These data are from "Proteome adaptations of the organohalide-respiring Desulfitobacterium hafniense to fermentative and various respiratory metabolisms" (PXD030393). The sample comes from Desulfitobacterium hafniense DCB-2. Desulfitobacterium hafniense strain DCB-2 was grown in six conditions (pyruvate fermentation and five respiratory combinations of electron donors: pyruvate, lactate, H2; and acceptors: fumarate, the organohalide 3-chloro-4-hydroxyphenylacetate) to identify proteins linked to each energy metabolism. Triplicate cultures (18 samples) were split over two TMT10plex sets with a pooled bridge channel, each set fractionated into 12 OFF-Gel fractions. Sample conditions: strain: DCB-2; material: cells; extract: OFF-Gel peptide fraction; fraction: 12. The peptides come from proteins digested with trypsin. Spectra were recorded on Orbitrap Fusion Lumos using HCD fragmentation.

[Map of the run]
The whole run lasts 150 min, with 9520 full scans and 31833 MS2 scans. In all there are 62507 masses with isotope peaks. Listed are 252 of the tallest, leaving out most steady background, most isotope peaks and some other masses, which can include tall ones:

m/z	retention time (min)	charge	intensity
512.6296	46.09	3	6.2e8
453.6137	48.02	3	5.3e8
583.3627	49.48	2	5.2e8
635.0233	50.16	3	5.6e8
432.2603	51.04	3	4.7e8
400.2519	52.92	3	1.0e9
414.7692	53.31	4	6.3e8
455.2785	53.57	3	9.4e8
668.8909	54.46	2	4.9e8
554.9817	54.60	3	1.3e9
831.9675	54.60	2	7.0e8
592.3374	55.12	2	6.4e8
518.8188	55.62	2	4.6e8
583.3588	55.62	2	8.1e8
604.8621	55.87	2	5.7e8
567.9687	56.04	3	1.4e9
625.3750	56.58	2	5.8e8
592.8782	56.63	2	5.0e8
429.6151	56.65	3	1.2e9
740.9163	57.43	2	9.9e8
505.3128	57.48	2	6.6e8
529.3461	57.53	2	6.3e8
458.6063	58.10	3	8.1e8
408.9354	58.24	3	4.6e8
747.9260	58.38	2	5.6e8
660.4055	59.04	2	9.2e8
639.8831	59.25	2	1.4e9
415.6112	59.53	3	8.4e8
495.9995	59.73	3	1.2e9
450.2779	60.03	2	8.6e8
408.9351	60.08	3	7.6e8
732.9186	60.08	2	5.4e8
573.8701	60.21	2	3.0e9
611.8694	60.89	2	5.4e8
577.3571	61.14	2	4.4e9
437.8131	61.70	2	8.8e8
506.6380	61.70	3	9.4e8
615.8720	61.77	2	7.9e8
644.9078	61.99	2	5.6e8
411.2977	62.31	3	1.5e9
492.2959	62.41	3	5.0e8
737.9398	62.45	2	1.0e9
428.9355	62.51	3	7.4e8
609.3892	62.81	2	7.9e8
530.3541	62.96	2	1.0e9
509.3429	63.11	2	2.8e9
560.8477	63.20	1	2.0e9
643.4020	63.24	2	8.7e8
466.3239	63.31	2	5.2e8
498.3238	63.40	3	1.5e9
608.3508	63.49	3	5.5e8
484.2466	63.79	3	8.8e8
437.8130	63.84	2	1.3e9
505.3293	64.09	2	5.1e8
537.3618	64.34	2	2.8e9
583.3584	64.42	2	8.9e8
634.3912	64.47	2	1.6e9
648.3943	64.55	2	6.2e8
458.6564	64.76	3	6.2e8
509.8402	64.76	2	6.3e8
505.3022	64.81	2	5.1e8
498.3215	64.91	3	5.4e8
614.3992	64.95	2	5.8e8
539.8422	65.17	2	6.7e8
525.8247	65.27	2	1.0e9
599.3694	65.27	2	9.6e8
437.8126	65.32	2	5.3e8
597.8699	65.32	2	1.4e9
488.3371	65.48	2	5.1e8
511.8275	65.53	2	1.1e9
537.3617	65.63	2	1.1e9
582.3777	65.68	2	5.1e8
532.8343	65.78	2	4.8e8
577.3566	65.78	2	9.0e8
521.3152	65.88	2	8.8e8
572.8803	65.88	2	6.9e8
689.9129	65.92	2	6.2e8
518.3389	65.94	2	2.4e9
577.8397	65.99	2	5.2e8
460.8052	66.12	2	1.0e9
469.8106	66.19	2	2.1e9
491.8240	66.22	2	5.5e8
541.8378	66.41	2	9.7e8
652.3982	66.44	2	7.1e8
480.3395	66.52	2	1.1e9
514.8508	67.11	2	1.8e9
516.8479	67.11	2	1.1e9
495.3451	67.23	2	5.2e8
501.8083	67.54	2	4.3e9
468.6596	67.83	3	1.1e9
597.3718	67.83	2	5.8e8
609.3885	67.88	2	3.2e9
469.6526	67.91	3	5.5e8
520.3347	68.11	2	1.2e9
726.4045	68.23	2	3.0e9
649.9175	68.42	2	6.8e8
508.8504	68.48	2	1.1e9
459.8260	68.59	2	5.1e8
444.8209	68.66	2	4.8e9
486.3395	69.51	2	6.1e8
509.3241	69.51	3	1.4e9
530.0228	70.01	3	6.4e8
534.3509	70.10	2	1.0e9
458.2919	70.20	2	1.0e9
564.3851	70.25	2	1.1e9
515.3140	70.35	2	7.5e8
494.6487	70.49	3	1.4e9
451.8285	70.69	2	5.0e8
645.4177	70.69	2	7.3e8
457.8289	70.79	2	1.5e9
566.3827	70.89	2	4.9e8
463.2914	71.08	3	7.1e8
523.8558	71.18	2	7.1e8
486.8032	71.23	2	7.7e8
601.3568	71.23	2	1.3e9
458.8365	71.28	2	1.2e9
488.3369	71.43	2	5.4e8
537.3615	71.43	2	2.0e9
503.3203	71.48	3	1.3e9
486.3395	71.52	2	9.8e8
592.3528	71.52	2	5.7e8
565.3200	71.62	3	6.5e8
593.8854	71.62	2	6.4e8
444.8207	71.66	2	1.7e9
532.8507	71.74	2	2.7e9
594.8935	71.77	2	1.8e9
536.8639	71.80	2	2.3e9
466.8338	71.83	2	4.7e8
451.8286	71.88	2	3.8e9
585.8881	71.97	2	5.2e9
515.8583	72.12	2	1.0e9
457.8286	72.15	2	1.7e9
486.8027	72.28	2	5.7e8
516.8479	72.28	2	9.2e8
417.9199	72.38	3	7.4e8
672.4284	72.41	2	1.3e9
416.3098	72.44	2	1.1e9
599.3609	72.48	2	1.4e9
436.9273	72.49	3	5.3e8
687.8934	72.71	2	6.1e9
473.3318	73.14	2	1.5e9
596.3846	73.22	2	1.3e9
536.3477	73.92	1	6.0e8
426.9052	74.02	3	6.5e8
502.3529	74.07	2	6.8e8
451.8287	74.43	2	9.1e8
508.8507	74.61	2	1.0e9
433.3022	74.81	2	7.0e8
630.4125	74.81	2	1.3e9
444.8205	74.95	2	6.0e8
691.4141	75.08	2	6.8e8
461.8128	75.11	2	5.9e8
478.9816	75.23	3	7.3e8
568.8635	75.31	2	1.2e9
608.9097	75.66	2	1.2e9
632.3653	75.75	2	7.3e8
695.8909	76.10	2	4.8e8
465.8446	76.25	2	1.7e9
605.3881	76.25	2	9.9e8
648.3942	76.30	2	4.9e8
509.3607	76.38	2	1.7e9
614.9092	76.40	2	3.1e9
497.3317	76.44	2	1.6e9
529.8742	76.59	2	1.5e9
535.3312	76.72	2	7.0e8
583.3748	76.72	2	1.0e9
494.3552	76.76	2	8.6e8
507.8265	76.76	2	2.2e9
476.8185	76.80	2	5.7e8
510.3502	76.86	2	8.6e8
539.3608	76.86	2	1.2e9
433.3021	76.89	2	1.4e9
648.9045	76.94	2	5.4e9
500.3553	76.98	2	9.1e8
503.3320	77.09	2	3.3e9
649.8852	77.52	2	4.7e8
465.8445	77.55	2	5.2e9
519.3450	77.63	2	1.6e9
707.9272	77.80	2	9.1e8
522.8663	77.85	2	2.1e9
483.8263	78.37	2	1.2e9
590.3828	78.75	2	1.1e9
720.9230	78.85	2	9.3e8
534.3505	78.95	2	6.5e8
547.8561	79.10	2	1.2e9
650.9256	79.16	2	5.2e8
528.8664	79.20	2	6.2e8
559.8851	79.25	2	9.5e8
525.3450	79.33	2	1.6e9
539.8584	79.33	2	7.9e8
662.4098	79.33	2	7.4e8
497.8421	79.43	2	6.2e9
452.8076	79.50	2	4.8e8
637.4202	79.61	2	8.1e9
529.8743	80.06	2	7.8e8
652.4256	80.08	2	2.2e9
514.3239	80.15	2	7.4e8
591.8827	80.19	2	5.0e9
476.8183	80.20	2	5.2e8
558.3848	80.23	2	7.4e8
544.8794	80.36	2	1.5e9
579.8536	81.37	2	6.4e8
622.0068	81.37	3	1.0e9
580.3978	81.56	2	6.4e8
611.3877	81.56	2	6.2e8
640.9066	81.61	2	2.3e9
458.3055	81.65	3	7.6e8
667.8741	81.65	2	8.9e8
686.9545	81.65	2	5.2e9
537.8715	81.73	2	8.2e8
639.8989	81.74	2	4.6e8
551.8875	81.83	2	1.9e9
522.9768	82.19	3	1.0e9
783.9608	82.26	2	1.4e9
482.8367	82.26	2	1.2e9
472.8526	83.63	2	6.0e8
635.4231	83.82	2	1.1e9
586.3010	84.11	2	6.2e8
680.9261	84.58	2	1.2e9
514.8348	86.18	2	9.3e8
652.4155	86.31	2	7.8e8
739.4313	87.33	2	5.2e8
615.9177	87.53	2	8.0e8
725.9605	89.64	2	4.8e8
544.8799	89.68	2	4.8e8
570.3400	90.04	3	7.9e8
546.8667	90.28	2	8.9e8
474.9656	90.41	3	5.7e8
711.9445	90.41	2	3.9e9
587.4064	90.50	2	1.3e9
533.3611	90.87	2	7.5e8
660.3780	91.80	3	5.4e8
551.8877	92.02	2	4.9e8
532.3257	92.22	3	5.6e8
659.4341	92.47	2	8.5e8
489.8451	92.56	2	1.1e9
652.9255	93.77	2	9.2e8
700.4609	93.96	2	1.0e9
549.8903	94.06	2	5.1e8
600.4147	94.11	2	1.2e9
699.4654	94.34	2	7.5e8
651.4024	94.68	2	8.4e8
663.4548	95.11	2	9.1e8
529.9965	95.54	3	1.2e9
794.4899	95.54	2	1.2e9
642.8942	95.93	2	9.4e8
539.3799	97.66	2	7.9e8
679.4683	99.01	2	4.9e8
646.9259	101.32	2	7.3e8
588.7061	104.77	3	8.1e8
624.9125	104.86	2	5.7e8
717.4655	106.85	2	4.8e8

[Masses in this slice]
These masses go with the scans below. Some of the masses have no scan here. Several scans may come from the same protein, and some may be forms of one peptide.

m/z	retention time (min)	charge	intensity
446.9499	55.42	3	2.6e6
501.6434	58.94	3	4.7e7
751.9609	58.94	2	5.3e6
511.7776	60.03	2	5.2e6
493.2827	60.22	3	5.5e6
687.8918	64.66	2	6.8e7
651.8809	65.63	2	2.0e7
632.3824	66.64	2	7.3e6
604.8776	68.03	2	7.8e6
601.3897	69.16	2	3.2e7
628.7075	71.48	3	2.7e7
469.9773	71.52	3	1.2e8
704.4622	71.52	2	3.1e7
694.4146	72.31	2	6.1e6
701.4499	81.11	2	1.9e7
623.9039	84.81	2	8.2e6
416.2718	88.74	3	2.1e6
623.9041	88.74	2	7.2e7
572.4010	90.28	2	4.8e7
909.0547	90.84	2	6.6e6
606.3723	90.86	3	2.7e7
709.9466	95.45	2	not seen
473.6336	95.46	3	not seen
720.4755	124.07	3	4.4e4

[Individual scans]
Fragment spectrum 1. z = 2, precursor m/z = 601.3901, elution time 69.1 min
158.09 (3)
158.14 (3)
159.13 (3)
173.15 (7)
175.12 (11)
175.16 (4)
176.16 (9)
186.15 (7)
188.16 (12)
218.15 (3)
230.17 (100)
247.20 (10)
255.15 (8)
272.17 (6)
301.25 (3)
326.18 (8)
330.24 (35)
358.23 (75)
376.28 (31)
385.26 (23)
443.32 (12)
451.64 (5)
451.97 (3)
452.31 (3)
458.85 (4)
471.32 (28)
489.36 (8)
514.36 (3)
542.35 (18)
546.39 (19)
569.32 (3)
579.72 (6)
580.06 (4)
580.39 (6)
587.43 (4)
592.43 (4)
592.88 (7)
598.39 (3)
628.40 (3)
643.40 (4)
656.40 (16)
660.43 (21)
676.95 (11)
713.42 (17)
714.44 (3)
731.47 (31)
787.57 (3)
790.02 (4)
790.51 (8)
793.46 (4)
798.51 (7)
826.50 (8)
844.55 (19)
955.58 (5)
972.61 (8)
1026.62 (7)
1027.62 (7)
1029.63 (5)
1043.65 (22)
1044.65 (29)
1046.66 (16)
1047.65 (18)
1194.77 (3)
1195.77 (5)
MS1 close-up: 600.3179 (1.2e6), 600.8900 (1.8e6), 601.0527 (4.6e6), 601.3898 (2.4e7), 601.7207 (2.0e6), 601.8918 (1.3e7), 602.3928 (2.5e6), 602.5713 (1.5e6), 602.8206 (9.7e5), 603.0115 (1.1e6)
Proposed peptide: (tmt)-QIANGLK(tmt)
Estimated confidence: 99%
Peak assignments:
  376.28 y1
  489.36 y2
  546.39 y3
  660.43 y4
  731.47 y5
  844.55 y6
  358.23 b1
  471.32 b2
  542.35 b3
  656.40 b4
  713.42 b5
  826.50 b6
  643.40 y4-NH3
  714.44 y5-NH3
  330.24 a1
  443.32 a2
  514.36 a3
  628.40 a4
  798.51 a6
  592.88 p-NH3²⁺
  230.17 whole tag

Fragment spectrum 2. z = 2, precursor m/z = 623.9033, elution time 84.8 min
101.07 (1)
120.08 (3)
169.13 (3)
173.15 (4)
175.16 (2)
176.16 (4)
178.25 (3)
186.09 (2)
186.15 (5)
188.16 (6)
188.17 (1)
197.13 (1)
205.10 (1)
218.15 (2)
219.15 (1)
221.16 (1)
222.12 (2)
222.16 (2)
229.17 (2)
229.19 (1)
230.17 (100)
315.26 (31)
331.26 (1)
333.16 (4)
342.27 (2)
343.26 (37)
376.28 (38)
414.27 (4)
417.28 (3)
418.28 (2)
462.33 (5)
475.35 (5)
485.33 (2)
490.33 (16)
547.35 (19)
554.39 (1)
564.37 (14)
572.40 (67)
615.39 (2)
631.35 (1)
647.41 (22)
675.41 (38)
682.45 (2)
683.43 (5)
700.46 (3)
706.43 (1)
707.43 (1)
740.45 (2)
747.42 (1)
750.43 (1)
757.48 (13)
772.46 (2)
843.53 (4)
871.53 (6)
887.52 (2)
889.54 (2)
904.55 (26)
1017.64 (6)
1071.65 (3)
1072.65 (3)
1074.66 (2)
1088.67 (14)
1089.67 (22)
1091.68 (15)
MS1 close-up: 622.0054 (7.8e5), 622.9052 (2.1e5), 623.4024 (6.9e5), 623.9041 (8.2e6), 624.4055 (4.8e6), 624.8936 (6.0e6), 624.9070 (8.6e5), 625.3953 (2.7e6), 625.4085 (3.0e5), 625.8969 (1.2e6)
Proposed peptide: (tmt)-LQGFPVK(tmt)
Estimated confidence: 80%
Runners-up: something else (20%)
Peak assignments:
  376.28 y1
  475.35 y2
  572.40 y3
  904.55 y6
  343.26 b1
  675.41 b4
  772.46 b5
  871.53 b6
  554.39 y3-H2O
  887.52 y6-NH3
  315.26 a1
  647.41 a4
  843.53 a6
  615.39 p-NH3²⁺
  169.13 PV-CO internal
  186.09 QG internal
  197.13 PV internal
  205.10 GF internal
  333.16 QGF internal
  101.07 imm. Q
  120.08 imm. F
  230.17 whole tag

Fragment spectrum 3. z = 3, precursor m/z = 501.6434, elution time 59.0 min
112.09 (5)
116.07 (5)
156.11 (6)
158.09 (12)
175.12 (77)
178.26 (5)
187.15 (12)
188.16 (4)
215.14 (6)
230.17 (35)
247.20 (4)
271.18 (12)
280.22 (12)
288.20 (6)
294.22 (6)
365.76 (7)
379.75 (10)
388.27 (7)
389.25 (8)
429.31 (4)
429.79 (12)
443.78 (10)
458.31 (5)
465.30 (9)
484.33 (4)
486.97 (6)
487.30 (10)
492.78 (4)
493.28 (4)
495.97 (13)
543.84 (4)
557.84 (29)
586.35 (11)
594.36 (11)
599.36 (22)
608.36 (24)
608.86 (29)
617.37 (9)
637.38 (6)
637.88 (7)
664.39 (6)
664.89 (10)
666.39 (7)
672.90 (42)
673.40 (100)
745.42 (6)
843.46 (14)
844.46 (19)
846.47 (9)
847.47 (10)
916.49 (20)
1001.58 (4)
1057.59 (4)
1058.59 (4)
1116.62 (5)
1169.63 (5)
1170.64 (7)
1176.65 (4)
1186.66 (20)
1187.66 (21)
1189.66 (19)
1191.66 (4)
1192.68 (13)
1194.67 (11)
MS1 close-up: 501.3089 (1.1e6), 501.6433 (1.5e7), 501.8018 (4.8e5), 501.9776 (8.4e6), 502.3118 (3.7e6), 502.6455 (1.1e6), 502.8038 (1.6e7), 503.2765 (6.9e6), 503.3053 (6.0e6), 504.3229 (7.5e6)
Proposed peptide: (tmt)-K(tmt)GNQDLTIR
Estimated confidence: 99%
Peak assignments:
  175.12 y1
  288.20 y2
  389.25 y3
  617.37 y5
  745.42 y6
  916.49 y8
  294.22 b1²⁺
  379.75 b3²⁺
  443.78 b4²⁺
  1001.58 b5
  557.84 b6²⁺
  608.36 b7²⁺
  158.09 y1-NH3
  271.18 y2-NH3
  484.33 y4-H2O
  599.36 y5-H2O
  492.78 b5-NH3²⁺
  495.97 p-NH3³⁺
  112.09 imm. R-NH3
  230.17 whole tag
  493.28 b5-NH3²⁺ iso1
  608.86 b7²⁺ iso1

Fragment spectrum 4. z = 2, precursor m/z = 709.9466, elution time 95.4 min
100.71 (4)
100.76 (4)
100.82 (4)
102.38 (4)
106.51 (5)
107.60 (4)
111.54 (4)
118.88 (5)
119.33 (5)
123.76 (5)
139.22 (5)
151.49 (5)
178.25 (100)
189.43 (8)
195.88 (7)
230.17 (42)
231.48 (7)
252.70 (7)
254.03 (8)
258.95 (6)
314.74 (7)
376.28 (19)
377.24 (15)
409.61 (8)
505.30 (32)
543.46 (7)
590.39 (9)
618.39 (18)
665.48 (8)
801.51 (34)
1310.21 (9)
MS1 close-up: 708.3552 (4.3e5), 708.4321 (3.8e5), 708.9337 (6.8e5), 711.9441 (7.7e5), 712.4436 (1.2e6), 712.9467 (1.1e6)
Proposed peptide: (tmt)-FQLPGGTLK(tmt)
Estimated confidence: 95%
Peak assignments:
  376.28 y1
  801.51 y6
  377.24 b1
  505.30 b2
  618.39 b3
  590.39 a3
  230.17 whole tag

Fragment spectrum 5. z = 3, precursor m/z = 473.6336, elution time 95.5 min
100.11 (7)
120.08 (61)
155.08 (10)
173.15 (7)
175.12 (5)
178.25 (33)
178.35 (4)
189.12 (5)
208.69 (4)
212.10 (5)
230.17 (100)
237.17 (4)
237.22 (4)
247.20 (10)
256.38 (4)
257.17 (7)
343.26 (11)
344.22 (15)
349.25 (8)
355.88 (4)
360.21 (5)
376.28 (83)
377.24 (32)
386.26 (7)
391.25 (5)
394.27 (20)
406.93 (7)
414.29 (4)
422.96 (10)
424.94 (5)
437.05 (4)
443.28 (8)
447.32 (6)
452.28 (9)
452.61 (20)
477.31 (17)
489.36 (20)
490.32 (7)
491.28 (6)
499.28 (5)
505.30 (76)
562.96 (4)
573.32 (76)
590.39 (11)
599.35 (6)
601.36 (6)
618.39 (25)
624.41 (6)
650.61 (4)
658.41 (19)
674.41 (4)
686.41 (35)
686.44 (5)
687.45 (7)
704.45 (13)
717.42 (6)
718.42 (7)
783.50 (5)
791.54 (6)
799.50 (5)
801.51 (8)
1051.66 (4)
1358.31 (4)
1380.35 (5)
Same neutral mass as scan 4, at another charge and at about the same time. The peaks in common include scan 4's b1, b2, b3, y1 and y6.
Proposed peptide: (tmt)-FQLPGGTLK(tmt)
Estimated confidence: 99%
Peak assignments:
  376.28 y1
  489.36 y2
  704.45 y5
  801.51 y6
  377.24 b1
  505.30 b2
  618.39 b3
  686.44 y5-H2O
  344.22 y5-NH3²⁺
  783.50 y6-H2O
  601.36 b3-NH3
  349.25 a1
  477.31 a2
  590.39 a3
  155.08 PG internal
  212.10 PGG internal
  120.08 imm. F
  230.17 whole tag

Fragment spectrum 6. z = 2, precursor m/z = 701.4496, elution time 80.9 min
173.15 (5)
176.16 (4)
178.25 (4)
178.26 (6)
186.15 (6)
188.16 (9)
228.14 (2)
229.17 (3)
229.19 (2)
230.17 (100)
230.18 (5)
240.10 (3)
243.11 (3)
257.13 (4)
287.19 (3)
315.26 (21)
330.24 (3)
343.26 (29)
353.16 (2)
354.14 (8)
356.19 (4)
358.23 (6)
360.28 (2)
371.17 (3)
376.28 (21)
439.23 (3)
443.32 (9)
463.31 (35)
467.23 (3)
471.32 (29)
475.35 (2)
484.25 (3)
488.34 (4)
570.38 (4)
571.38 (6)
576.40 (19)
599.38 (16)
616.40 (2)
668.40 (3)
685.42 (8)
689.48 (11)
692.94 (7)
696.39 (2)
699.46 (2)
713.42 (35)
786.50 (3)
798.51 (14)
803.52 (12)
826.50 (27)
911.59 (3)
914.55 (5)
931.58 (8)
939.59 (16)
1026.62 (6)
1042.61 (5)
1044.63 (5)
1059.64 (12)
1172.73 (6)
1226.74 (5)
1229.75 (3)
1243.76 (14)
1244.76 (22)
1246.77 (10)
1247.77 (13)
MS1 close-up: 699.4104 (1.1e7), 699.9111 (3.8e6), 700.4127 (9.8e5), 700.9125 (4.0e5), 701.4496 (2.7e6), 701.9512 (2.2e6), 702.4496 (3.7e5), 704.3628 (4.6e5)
Proposed peptide: (tmt)-LQQNLISK(tmt)
Estimated confidence: 99%
Peak assignments:
  376.28 y1
  463.31 y2
  576.40 y3
  689.48 y4
  803.52 y5
  931.58 y6
  1059.64 y7
  343.26 b1
  471.32 b2
  599.38 b3
  713.42 b4
  826.50 b5
  939.59 b6
  1026.62 b7
  786.50 y5-NH3
  914.55 y6-NH3
  1042.61 y7-NH3
  696.39 b4-NH3
  315.26 a1
  443.32 a2
  571.38 a3
  685.42 a4
  798.51 a5
  911.59 a6
  692.94 p-NH3²⁺
  228.14 NL internal
  243.11 QN internal
  257.13 QQ internal
  356.19 QNL internal
  371.17 QQN internal
  484.25 QQNL internal
  230.17 whole tag

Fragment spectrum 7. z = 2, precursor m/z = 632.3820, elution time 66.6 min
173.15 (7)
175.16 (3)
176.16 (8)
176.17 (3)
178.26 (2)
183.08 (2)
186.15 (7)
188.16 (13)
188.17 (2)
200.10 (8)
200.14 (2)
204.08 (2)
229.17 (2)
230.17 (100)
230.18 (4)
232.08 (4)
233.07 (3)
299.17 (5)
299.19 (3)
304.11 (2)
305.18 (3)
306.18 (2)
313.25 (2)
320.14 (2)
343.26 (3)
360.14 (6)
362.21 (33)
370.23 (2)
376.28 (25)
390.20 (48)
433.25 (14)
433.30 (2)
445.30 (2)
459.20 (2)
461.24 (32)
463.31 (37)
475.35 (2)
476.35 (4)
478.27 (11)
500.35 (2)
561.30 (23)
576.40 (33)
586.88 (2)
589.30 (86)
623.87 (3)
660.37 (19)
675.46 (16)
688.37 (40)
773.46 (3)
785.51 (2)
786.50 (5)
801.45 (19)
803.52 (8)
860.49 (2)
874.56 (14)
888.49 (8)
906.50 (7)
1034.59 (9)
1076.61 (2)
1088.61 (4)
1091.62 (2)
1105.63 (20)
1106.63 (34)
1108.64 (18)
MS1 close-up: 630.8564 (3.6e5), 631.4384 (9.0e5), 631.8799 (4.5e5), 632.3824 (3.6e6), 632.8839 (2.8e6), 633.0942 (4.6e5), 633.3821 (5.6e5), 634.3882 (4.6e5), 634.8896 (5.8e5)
Proposed peptide: (tmt)-C(cam)AQVLSK(tmt)
Estimated confidence: 99%
Peak assignments:
  376.28 y1
  463.31 y2
  576.40 y3
  675.46 y4
  803.52 y5
  874.56 y6
  390.20 b1
  461.24 b2
  589.30 b3
  688.37 b4
  801.45 b5
  888.49 b6
  445.30 y2-H2O
  785.51 y5-H2O
  786.50 y5-NH3
  362.21 a1
  433.25 a2
  561.30 a3
  660.37 a4
  773.46 a5
  860.49 a6
  623.87 p-NH3²⁺
  200.10 AQ internal
  299.17 AQV internal
  230.17 whole tag

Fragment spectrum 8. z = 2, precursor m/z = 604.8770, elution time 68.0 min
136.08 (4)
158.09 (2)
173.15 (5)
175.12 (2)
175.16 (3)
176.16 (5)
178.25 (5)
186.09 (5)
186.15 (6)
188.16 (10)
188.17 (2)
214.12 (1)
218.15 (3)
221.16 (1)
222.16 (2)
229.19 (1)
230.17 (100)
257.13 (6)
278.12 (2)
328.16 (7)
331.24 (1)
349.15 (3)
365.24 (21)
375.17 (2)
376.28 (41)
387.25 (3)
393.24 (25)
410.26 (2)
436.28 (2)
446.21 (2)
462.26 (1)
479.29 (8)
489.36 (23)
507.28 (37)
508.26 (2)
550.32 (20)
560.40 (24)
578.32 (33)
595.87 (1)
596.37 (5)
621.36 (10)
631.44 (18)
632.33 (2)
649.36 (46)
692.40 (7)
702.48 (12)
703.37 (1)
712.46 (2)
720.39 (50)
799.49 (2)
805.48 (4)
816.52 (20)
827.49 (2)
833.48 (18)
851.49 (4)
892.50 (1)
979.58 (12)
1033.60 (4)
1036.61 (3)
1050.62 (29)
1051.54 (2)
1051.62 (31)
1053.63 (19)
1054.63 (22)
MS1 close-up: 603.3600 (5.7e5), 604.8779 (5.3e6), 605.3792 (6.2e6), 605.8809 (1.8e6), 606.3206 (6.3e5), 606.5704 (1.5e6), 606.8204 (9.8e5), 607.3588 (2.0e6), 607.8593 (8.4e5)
Proposed peptide: (tmt)-YNAAAIK(tmt)
Estimated confidence: 99%
Peak assignments:
  376.28 y1
  489.36 y2
  560.40 y3
  631.44 y4
  702.48 y5
  816.52 y6
  393.24 b1
  507.28 b2
  578.32 b3
  649.36 b4
  720.39 b5
  833.48 b6
  799.49 y6-NH3
  632.33 b4-NH3
  703.37 b5-NH3
  365.24 a1
  479.29 a2
  550.32 a3
  621.36 a4
  692.40 a5
  805.48 a6
  595.87 p-H2O²⁺
  596.37 p-NH3²⁺
  158.09 NA-CO internal
  186.09 NA internal
  214.12 AAA internal
  257.13 NAA internal
  328.16 NAAA internal
  136.08 imm. Y
  230.17 whole tag

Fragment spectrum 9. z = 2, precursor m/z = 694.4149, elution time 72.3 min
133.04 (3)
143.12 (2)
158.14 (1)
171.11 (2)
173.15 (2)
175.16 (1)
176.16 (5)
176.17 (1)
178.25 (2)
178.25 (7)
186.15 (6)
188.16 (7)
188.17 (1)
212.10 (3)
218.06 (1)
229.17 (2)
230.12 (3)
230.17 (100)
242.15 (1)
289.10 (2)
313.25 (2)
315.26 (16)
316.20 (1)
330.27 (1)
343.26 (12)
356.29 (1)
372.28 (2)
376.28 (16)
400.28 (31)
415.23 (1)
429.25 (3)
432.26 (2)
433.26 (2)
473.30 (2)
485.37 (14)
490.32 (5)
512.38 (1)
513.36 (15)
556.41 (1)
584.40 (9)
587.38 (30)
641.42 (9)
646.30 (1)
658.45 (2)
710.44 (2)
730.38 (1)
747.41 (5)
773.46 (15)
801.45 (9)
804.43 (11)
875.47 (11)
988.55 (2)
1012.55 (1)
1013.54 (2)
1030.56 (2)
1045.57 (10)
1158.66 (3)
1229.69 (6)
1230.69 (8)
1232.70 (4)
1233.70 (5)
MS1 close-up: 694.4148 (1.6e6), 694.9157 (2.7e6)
Proposed peptide: (tmt)-IGIAGC(cam)PNK(tmt)
Estimated confidence: 99%
Peak assignments:
  376.28 y1
  490.32 y2
  587.38 y3
  747.41 y4
  804.43 y5
  875.47 y6
  988.55 y7
  1045.57 y8
  343.26 b1
  400.28 b2
  513.36 b3
  584.40 b4
  641.42 b5
  801.45 b6
  1012.55 b8
  473.30 y2-NH3
  730.38 y4-NH3
  315.26 a1
  372.28 a2
  485.37 a3
  556.41 a4
  773.46 a6
  143.12 GI-CO internal
  171.11 GI internal
  212.10 PN internal
  218.06 GC(cam) internal
  242.15 GIA internal
  289.10 AGC(cam) internal
  133.04 imm. C(cam)
  230.17 whole tag

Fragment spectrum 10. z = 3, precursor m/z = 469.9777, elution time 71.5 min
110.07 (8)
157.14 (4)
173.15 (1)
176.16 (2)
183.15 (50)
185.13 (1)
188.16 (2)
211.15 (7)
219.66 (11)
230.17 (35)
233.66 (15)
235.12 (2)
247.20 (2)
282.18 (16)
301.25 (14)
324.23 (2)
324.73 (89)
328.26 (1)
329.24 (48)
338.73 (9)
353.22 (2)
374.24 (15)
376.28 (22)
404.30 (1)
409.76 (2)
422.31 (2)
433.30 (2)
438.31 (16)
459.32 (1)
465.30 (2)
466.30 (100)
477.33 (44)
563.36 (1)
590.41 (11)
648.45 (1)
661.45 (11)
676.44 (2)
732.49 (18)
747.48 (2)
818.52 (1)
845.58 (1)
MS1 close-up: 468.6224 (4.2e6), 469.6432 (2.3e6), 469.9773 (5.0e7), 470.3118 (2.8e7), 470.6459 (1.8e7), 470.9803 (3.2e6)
Proposed peptide: (tmt)-VHPIAAITK(tmt)
Estimated confidence: 99%
Peak assignments:
  376.28 y1
  477.33 y2
  590.41 y3
  661.45 y4
  732.49 y5
  845.58 y6
  329.24 b1
  466.30 b2
  233.66 b2²⁺
  563.36 b3
  282.18 b3²⁺
  676.44 b4
  338.73 b4²⁺
  747.48 b5
  374.24 b5²⁺
  818.52 b6
  409.76 b6²⁺
  459.32 y2-H2O
  301.25 a1
  438.31 a2
  648.45 a4
  157.14 IA-CO internal
  183.15 PI-CO internal
  185.13 IA internal
  211.15 PI internal
  235.12 HP internal
  353.22 PIAA internal
  110.07 imm. H
  230.17 whole tag

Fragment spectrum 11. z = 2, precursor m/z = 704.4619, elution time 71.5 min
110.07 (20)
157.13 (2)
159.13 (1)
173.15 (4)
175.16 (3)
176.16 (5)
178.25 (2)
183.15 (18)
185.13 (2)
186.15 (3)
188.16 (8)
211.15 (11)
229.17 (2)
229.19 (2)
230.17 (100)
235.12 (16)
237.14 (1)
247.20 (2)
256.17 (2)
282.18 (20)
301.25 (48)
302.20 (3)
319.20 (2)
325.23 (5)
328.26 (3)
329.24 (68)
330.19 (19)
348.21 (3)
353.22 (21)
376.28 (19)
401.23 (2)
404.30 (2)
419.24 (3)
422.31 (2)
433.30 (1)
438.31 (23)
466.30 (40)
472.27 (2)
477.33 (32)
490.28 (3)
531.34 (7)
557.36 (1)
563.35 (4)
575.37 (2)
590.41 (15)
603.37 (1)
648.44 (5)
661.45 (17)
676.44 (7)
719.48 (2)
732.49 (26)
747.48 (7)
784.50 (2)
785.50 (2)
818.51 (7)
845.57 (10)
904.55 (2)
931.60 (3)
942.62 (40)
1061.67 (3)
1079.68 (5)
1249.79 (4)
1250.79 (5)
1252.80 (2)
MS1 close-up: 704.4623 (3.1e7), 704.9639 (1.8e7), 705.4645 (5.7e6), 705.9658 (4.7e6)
The same neutral mass as scan 10, at another charge and at about the same time. The peaks in common include that scan's b5, b6, y1, y2, y3, y4, y5 and y6.
Proposed peptide: (tmt)-VHPIAAITK(tmt)
Estimated confidence: 99%
Peak assignments:
  376.28 y1
  477.33 y2
  590.41 y3
  661.45 y4
  732.49 y5
  845.57 y6
  942.62 y7
  1079.68 y8
  329.24 b1
  466.30 b2
  563.35 b3
  676.44 b4
  747.48 b5
  818.51 b6
  931.60 b7
  1061.67 y8-H2O
  531.34 y8-H2O²⁺
  301.25 a1
  438.31 a2
  648.44 a4
  719.48 a5
  157.13 IA-CO internal
  183.15 PI-CO internal
  185.13 IA internal
  211.15 PI internal
  235.12 HP internal
  256.17 IAA internal
  282.18 PIA internal
  348.21 HPI internal
  353.22 PIAA internal
  419.24 HPIA internal
  110.07 imm. H
  230.17 whole tag

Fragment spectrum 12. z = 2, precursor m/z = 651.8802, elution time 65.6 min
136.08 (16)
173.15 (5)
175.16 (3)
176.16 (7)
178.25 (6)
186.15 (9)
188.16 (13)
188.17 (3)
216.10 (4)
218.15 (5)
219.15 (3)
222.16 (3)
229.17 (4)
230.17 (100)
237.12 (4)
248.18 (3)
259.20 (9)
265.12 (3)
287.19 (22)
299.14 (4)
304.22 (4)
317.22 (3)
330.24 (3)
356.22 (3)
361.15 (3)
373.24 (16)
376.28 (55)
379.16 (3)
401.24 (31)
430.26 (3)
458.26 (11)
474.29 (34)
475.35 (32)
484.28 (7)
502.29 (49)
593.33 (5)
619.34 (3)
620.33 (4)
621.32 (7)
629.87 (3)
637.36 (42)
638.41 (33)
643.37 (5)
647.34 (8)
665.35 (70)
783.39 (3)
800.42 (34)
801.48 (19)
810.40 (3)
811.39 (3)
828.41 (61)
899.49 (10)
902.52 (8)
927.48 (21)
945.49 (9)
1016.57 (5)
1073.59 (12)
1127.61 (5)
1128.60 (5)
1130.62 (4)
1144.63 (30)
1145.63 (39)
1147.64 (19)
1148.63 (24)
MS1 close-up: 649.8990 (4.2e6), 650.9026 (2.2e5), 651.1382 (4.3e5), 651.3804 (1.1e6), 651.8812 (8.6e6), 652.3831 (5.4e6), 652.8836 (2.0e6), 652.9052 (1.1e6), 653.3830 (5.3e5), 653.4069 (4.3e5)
Proposed peptide: (tmt)-GNTYYVK(tmt)
Estimated confidence: 99%
Peak assignments:
  376.28 y1
  475.35 y2
  638.41 y3
  801.48 y4
  902.52 y5
  1016.57 y6
  287.19 b1
  401.24 b2
  502.29 b3
  665.35 b4
  828.41 b5
  927.48 b6
  484.28 b3-H2O
  647.34 b4-H2O
  810.40 b5-H2O
  811.39 b5-NH3
  259.20 a1
  373.24 a2
  474.29 a3
  637.36 a4
  800.42 a5
  899.49 a6
  643.37 p-NH3²⁺
  216.10 NT internal
  237.12 TY-CO internal
  265.12 TY internal
  361.15 NTY-H2O internal
  379.16 NTY internal
  136.08 imm. Y
  230.17 whole tag

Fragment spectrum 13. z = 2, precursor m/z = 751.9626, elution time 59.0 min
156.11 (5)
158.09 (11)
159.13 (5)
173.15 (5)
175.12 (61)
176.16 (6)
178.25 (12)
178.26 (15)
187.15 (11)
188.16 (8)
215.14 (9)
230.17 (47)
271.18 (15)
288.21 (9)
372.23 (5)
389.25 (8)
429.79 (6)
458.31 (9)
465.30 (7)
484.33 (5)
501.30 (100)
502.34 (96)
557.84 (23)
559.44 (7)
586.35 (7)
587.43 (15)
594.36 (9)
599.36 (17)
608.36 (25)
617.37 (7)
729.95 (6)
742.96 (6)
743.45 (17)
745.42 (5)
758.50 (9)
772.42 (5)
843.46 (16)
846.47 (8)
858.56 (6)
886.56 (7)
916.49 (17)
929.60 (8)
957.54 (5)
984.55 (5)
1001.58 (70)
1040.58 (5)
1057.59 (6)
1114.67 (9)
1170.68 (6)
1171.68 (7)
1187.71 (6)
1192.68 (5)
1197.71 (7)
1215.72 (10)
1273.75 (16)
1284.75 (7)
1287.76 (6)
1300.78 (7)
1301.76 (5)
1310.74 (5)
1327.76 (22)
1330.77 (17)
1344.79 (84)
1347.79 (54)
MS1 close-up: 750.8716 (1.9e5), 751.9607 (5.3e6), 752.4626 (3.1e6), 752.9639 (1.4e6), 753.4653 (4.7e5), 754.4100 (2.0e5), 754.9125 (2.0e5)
The same neutral mass as scan 3, in a different charge state and at about the same time. Recurring here: scan 3's b6²⁺, b7²⁺, y1, y2, y3, y5, y6 and y8.
Proposed peptide: (tmt)-K(tmt)GNQDLTIR
Estimated confidence: 99%
Peak assignments:
  175.12 y1
  288.21 y2
  389.25 y3
  502.34 y4
  617.37 y5
  745.42 y6
  916.49 y8
  587.43 b1
  758.50 b3
  886.56 b4
  1001.58 b5
  501.30 b5²⁺
  1114.67 b6
  557.84 b6²⁺
  1215.72 b7
  608.36 b7²⁺
  158.09 y1-NH3
  271.18 y2-NH3
  372.23 y3-NH3
  484.33 y4-H2O
  599.36 y5-H2O
  984.55 b5-NH3
  1197.71 b7-H2O
  559.44 a1
  858.56 a4
  742.96 p-H2O²⁺
  743.45 p-NH3²⁺
  187.15 LT-CO internal
  215.14 LT internal
  230.17 whole tag

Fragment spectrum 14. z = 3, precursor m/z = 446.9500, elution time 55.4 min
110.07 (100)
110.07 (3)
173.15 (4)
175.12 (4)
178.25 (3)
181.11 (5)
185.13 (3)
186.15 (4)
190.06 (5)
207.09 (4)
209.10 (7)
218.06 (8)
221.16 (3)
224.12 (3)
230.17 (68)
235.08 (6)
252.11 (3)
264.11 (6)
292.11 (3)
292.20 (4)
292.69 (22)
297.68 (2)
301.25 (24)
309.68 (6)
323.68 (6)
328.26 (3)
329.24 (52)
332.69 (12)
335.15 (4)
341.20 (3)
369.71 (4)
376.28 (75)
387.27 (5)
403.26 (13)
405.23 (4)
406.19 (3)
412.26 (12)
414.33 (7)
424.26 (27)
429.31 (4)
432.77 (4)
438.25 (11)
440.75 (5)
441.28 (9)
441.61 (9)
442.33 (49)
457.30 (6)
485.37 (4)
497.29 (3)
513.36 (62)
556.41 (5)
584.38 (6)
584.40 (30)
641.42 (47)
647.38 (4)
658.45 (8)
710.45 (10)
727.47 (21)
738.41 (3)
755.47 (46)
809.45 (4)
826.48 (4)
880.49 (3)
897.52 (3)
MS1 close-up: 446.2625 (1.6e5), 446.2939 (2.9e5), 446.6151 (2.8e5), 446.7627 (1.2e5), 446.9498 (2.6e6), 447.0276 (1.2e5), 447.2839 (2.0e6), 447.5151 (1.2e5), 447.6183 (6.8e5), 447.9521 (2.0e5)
Proposed peptide: (tmt)-VIAAGNHAK(tmt)
Estimated confidence: 99%
Peak assignments:
  376.28 y1
  584.38 y3
  292.69 y3²⁺
  826.48 y6
  897.52 y7
  329.24 b1
  442.33 b2
  513.36 b3
  584.40 b4
  641.42 b5
  755.47 b6
  429.31 y2-H2O
  341.20 y4-NH3²⁺
  738.41 y5-NH3
  369.71 y5-NH3²⁺
  809.45 y6-NH3
  405.23 y6-NH3²⁺
  880.49 y7-NH3
  440.75 y7-NH3²⁺
  497.29 y8-NH3²⁺
  438.25 b7-NH3²⁺
  301.25 a1
  414.33 a2
  485.37 a3
  556.41 a4
  727.47 a6
  441.28 p-NH3³⁺
  181.11 HA-CO internal
  185.13 IA internal
  209.10 HA internal
  224.12 NH-CO internal
  252.11 NH internal
  110.07 imm. H
  230.17 whole tag
  441.61 p-NH3³⁺ iso1

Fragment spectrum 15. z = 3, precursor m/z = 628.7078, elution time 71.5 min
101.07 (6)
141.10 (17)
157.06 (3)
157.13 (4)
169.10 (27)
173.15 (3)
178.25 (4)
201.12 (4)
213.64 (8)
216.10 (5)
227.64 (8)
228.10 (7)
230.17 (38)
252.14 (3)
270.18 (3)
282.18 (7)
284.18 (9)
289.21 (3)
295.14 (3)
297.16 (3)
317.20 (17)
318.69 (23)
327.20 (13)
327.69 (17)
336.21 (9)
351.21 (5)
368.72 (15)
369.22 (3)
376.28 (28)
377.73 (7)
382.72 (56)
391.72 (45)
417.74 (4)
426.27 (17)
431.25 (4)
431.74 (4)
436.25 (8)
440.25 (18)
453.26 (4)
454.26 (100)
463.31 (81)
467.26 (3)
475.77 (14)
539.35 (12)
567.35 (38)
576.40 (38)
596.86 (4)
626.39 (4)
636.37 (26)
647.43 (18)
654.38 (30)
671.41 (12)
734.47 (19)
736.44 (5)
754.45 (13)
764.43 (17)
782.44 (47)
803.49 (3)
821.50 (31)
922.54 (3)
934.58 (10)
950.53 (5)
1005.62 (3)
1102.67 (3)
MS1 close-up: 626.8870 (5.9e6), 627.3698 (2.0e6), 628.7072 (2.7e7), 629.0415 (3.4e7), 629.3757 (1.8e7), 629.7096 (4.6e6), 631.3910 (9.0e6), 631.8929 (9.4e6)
Proposed peptide: (tmt)-SHISQPALSSAISK(tmt)
Estimated confidence: 99%
Peak assignments:
  376.28 y1
  463.31 y2
  576.40 y3
  647.43 y4
  734.47 y5
  821.50 y6
  934.58 y7
  1005.62 y8
  1102.67 y9
  317.20 b1
  454.26 b2
  227.64 b2²⁺
  567.35 b3
  284.18 b3²⁺
  654.38 b4
  327.69 b4²⁺
  782.44 b5
  391.72 b5²⁺
  440.25 b6²⁺
  950.53 b7
  475.77 b7²⁺
  803.49 y6-H2O
  436.25 b2-H2O
  636.37 b4-H2O
  318.69 b4-H2O²⁺
  764.43 b5-H2O
  382.72 b5-H2O²⁺
  431.25 b6-H2O²⁺
  431.74 b6-NH3²⁺
  467.26 b7-NH3²⁺
  289.21 a1
  426.27 a2
  539.35 a3
  626.39 a4
  754.45 a5
  922.54 a7
  141.10 PA-CO internal
  169.10 PA internal
  201.12 IS internal
  216.10 SQ internal
  282.18 PAL internal
  297.16 QPA internal
  369.22 PALS internal
  101.07 imm. Q
  230.17 whole tag

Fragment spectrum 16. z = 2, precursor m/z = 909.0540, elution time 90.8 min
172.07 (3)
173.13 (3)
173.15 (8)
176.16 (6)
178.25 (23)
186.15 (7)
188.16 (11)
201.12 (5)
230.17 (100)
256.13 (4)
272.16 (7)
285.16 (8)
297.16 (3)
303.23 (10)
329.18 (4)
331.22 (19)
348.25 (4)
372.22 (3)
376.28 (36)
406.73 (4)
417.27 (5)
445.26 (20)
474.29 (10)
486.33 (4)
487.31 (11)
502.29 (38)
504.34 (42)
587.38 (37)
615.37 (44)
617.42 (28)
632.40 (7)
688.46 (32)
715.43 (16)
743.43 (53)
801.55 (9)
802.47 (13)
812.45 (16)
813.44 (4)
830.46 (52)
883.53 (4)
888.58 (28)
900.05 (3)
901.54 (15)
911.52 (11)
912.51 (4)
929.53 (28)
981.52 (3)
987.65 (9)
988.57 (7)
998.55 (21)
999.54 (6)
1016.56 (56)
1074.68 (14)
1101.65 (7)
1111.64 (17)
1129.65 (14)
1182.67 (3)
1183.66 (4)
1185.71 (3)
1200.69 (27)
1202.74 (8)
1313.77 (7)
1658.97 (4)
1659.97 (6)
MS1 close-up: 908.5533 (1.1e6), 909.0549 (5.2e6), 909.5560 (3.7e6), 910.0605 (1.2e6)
Proposed peptide: (tmt)-TNGLQSVSIAIQK(tmt)
Estimated confidence: 99%
Peak assignments:
  376.28 y1
  504.34 y2
  617.42 y3
  688.46 y4
  801.55 y5
  888.58 y6
  987.65 y7
  1074.68 y8
  1202.74 y9
  331.22 b1
  445.26 b2
  502.29 b3
  615.37 b4
  743.43 b5
  830.46 b6
  929.53 b7
  1016.56 b8
  1129.65 b9
  1200.69 b10
  1313.77 b11
  486.33 y2-H2O
  487.31 y2-NH3
  1185.71 y9-NH3
  812.45 b6-H2O
  813.44 b6-NH3
  911.52 b7-H2O
  912.51 b7-NH3
  998.55 b8-H2O
  999.54 b8-NH3
  1111.64 b9-H2O
  1182.67 b10-H2O
  1183.66 b10-NH3
  303.23 a1
  417.27 a2
  474.29 a3
  587.38 a4
  715.43 a5
  802.47 a6
  901.54 a7
  988.57 a8
  1101.65 a9
  900.05 p-H2O²⁺
  172.07 NG internal
  173.13 SI-CO internal
  201.12 SI internal
  272.16 SIA internal
  285.16 NGL internal
  329.18 LQS internal
  230.17 whole tag

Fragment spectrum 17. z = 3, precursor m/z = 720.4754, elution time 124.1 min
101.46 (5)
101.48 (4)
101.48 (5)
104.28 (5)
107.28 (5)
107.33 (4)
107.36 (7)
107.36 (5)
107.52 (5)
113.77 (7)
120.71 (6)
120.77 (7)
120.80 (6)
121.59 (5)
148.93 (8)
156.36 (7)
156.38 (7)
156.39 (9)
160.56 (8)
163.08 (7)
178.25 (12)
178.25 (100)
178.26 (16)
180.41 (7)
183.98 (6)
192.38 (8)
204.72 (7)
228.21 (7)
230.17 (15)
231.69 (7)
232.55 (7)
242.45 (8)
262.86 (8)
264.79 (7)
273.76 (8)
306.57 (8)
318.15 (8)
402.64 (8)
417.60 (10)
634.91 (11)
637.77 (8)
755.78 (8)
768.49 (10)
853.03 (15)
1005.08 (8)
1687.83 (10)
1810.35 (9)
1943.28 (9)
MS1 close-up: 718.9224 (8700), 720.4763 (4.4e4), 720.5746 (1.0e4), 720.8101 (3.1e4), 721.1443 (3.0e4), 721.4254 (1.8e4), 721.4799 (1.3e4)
Proposed peptide: unidentified

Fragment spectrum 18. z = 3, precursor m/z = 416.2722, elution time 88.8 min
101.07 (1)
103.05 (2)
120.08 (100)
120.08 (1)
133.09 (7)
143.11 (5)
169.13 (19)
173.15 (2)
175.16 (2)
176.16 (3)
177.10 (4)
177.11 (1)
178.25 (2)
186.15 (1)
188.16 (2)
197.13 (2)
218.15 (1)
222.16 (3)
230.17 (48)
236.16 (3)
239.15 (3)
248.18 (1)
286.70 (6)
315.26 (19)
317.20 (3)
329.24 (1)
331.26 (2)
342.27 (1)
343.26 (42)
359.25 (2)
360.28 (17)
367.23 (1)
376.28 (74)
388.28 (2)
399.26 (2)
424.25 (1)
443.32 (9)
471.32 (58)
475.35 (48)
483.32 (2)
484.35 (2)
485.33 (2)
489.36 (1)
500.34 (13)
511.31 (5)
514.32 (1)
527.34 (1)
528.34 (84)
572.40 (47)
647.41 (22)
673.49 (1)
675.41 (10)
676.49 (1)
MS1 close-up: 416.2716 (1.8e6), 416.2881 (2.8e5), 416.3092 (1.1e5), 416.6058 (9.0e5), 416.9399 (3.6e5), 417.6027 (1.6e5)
Proposed peptide: (tmt)-LQGFPVK(tmt)
Estimated confidence: 99%
Peak assignments:
  376.28 y1
  475.35 y2
  572.40 y3
  286.70 y3²⁺
  343.26 b1
  471.32 b2
  528.34 b3
  675.41 b4
  359.25 y1-NH3
  511.31 b3-NH3
  315.26 a1
  443.32 a2
  500.34 a3
  647.41 a4
  169.13 PV-CO internal
  197.13 PV internal
  101.07 imm. Q
  120.08 imm. F
  230.17 whole tag

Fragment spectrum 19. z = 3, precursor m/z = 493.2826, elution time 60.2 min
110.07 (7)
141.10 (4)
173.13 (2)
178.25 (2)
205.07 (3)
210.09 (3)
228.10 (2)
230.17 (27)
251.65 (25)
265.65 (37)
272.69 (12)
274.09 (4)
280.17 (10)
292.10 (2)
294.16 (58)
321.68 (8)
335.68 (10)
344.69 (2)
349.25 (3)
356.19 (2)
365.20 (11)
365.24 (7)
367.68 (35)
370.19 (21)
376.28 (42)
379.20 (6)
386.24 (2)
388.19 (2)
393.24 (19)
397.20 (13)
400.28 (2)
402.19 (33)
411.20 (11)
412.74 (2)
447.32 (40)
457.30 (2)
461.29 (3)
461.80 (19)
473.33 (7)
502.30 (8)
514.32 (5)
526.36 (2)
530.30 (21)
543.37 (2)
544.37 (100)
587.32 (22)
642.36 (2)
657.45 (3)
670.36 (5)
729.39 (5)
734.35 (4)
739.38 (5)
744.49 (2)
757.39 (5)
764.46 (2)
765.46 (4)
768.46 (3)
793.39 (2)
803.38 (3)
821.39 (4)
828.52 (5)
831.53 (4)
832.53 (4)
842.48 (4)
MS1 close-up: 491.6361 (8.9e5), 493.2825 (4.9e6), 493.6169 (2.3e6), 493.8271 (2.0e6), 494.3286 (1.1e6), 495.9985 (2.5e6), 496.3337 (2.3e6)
Proposed peptide: (tmt)-YHGM(ox)SLPAK(tmt)
Estimated confidence: 99%
Peak assignments:
  376.28 y1
  447.32 y2
  544.37 y3
  272.69 y3²⁺
  657.45 y4
  744.49 y5
  393.24 b1
  530.30 b2
  265.65 b2²⁺
  587.32 b3
  294.16 b3²⁺
  734.35 b4
  367.68 b4²⁺
  821.39 b5
  411.20 b5²⁺
  526.36 y3-H2O
  670.36 b4-CH4SO
  757.39 b5-CH4SO
  803.38 b5-H2O
  402.19 b5-H2O²⁺
  365.24 a1
  502.30 a2
  793.39 a5
  205.07 GM(ox) internal
  274.09 GM(ox)S-H2O internal
  292.10 GM(ox)S internal
  110.07 imm. H
  230.17 whole tag

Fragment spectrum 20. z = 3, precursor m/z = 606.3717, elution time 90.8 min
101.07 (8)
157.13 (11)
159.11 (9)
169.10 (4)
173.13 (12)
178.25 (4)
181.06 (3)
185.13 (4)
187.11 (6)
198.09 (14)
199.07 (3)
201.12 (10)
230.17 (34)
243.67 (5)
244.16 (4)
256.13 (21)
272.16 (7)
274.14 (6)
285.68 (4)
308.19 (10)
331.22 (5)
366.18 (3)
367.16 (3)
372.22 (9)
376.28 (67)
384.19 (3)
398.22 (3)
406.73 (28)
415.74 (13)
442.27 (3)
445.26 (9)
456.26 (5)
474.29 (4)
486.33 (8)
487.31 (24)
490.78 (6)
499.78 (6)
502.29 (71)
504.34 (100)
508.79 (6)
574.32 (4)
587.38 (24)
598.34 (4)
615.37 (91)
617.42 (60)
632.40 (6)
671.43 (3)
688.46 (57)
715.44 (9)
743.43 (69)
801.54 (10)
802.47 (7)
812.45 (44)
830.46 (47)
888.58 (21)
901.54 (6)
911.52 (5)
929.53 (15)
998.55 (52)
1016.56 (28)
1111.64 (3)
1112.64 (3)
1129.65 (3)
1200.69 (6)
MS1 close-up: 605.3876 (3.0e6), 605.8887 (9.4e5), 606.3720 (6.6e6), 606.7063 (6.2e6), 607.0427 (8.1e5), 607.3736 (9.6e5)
Same neutral mass as scan 16, in a different charge state and at about the same time. The peaks in common include that scan's b9, b10, y1, y2, y3, y4, y5 and y6.
Proposed peptide: (tmt)-TNGLQSVSIAIQK(tmt)
Estimated confidence: 99%
Peak assignments:
  376.28 y1
  504.34 y2
  617.42 y3
  688.46 y4
  801.54 y5
  888.58 y6
  331.22 b1
  445.26 b2
  502.29 b3
  615.37 b4
  743.43 b5
  830.46 b6
  929.53 b7
  1016.56 b8
  1129.65 b9
  1200.69 b10
  486.33 y2-H2O
  487.31 y2-NH3
  244.16 y2-NH3²⁺
  671.43 y4-NH3
  598.34 b4-NH3
  812.45 b6-H2O
  911.52 b7-H2O
  998.55 b8-H2O
  1111.64 b9-H2O
  474.29 a3
  587.38 a4
  715.44 a5
  802.47 a6
  901.54 a7
  157.13 IA-CO internal
  159.11 SV-CO internal
  169.10 SV-H2O internal
  173.13 SI-CO internal
  185.13 IA internal
  187.11 SV internal
  201.12 SI internal
  256.13 SVS-H2O internal
  272.16 SIA internal
  274.14 SVS internal
  101.07 imm. Q
  230.17 whole tag
  1112.64 b9-H2O iso1

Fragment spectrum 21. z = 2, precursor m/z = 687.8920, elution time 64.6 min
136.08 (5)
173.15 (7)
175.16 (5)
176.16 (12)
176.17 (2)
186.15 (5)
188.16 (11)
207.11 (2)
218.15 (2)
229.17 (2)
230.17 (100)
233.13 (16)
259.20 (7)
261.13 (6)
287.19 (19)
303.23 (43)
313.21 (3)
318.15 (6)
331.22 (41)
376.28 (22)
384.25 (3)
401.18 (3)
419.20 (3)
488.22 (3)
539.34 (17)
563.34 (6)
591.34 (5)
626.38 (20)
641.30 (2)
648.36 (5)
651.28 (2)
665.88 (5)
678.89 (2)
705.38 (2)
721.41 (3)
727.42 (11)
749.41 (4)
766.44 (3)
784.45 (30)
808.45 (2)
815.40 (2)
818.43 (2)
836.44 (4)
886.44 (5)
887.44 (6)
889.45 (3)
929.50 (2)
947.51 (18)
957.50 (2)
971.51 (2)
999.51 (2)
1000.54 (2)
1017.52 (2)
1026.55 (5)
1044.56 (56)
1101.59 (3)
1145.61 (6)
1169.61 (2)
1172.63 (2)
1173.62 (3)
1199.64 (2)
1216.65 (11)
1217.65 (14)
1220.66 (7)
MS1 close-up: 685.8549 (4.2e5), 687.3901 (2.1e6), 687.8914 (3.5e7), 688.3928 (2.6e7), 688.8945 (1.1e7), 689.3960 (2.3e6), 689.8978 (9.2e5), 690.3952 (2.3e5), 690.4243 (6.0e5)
Proposed peptide: (tmt)-TPYGTSYK(tmt)
Estimated confidence: 99%
Peak assignments:
  376.28 y1
  539.34 y2
  626.38 y3
  727.42 y4
  784.45 y5
  947.51 y6
  1044.56 y7
  331.22 b1
  591.34 b3
  648.36 b4
  749.41 b5
  836.44 b6
  999.51 b7
  766.44 y5-H2O
  929.50 y6-H2O
  1026.55 y7-H2O
  818.43 b6-H2O
  303.23 a1
  563.34 a3
  721.41 a5
  808.45 a6
  971.51 a7
  678.89 p-H2O²⁺
  233.13 PY-CO internal
  261.13 PY internal
  318.15 PYG internal
  419.20 PYGT internal
  136.08 imm. Y
  230.17 whole tag

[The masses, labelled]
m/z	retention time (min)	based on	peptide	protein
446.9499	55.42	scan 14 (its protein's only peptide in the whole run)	(tmt)-VIAAGNHAK(tmt)	Type I phosphodiesterase/nucleotide pyrophosphatase (B8FV37) (rests on one peptide)
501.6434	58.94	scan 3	(tmt)-K(tmt)GNQDLTIR	Acriflavin resistance protein (B8FWM3)
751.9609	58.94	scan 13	(tmt)-K(tmt)GNQDLTIR	Acriflavin resistance protein (B8FWM3)
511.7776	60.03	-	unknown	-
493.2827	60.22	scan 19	(tmt)-YHGM(ox)SLPAK(tmt)	Nitrite and sulphite reductase 4Fe-4S region (B8FZY6)
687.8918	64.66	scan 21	(tmt)-TPYGTSYK(tmt)	pyrC
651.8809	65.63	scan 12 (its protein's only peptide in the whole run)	(tmt)-GNTYYVK(tmt)	Methylated DNA-protein cysteine methyltransferase (B8FTB7) (rests on one peptide)
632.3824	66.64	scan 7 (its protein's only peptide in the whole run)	(tmt)-C(cam)AQVLSK(tmt)	dacA (rests on one peptide)
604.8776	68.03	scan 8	(tmt)-YNAAAIK(tmt)	Nitrite and sulphite reductase 4Fe-4S region (B8FZY6)
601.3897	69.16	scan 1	(tmt)-QIANGLK(tmt)	Acriflavin resistance protein (B8FWM3)
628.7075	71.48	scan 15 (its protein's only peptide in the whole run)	(tmt)-SHISQPALSSAISK(tmt)	Transcriptional regulator, LysR family (B8G0G9) (rests on one peptide)
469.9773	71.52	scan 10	(tmt)-VHPIAAITK(tmt)	pyrC
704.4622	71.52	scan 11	(tmt)-VHPIAAITK(tmt)	pyrC
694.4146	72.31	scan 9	(tmt)-IGIAGC(cam)PNK(tmt)	Nitrite and sulphite reductase 4Fe-4S region (B8FZY6)
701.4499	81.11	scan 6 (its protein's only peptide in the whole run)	(tmt)-LQQNLISK(tmt)	Transcriptional regulator, XRE family (B8G0P1) (rests on one peptide)
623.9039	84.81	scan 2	(tmt)-LQGFPVK(tmt) (uncertain)	pyrC, if the peptide is right
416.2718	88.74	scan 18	(tmt)-LQGFPVK(tmt)	pyrC
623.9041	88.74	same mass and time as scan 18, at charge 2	(tmt)-LQGFPVK(tmt)	pyrC
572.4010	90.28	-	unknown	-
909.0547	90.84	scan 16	(tmt)-TNGLQSVSIAIQK(tmt)	Acriflavin resistance protein (B8FWM3)
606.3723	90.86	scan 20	(tmt)-TNGLQSVSIAIQK(tmt)	Acriflavin resistance protein (B8FWM3)
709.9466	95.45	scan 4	(tmt)-FQLPGGTLK(tmt)	pyrC
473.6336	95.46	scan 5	(tmt)-FQLPGGTLK(tmt)	pyrC
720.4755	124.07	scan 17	unknown	-

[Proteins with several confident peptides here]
- Scans 1, 3, 13, 16 and 20: 3 peptides of Acriflavin resistance protein (Dhaf_4520, B8FWM3). These scans cover residues 221-229, 274-286 and 734-740 of its 1043 residues.
- Scans 4, 5, 10, 11, 18 and 21: 4 peptides of Dihydroorotase (pyrC, B8FT12). These scans cover residues 128-136, 279-286, 372-380 and 417-423 of its 434 residues. Scan 2 may belong here too.
- Scans 8, 9 and 19: 3 peptides of Nitrite and sulphite reductase 4Fe-4S region (Dhaf_3024, B8FZY6). These scans cover residues 115-121, 187-195 and 198-206 of its 294 residues.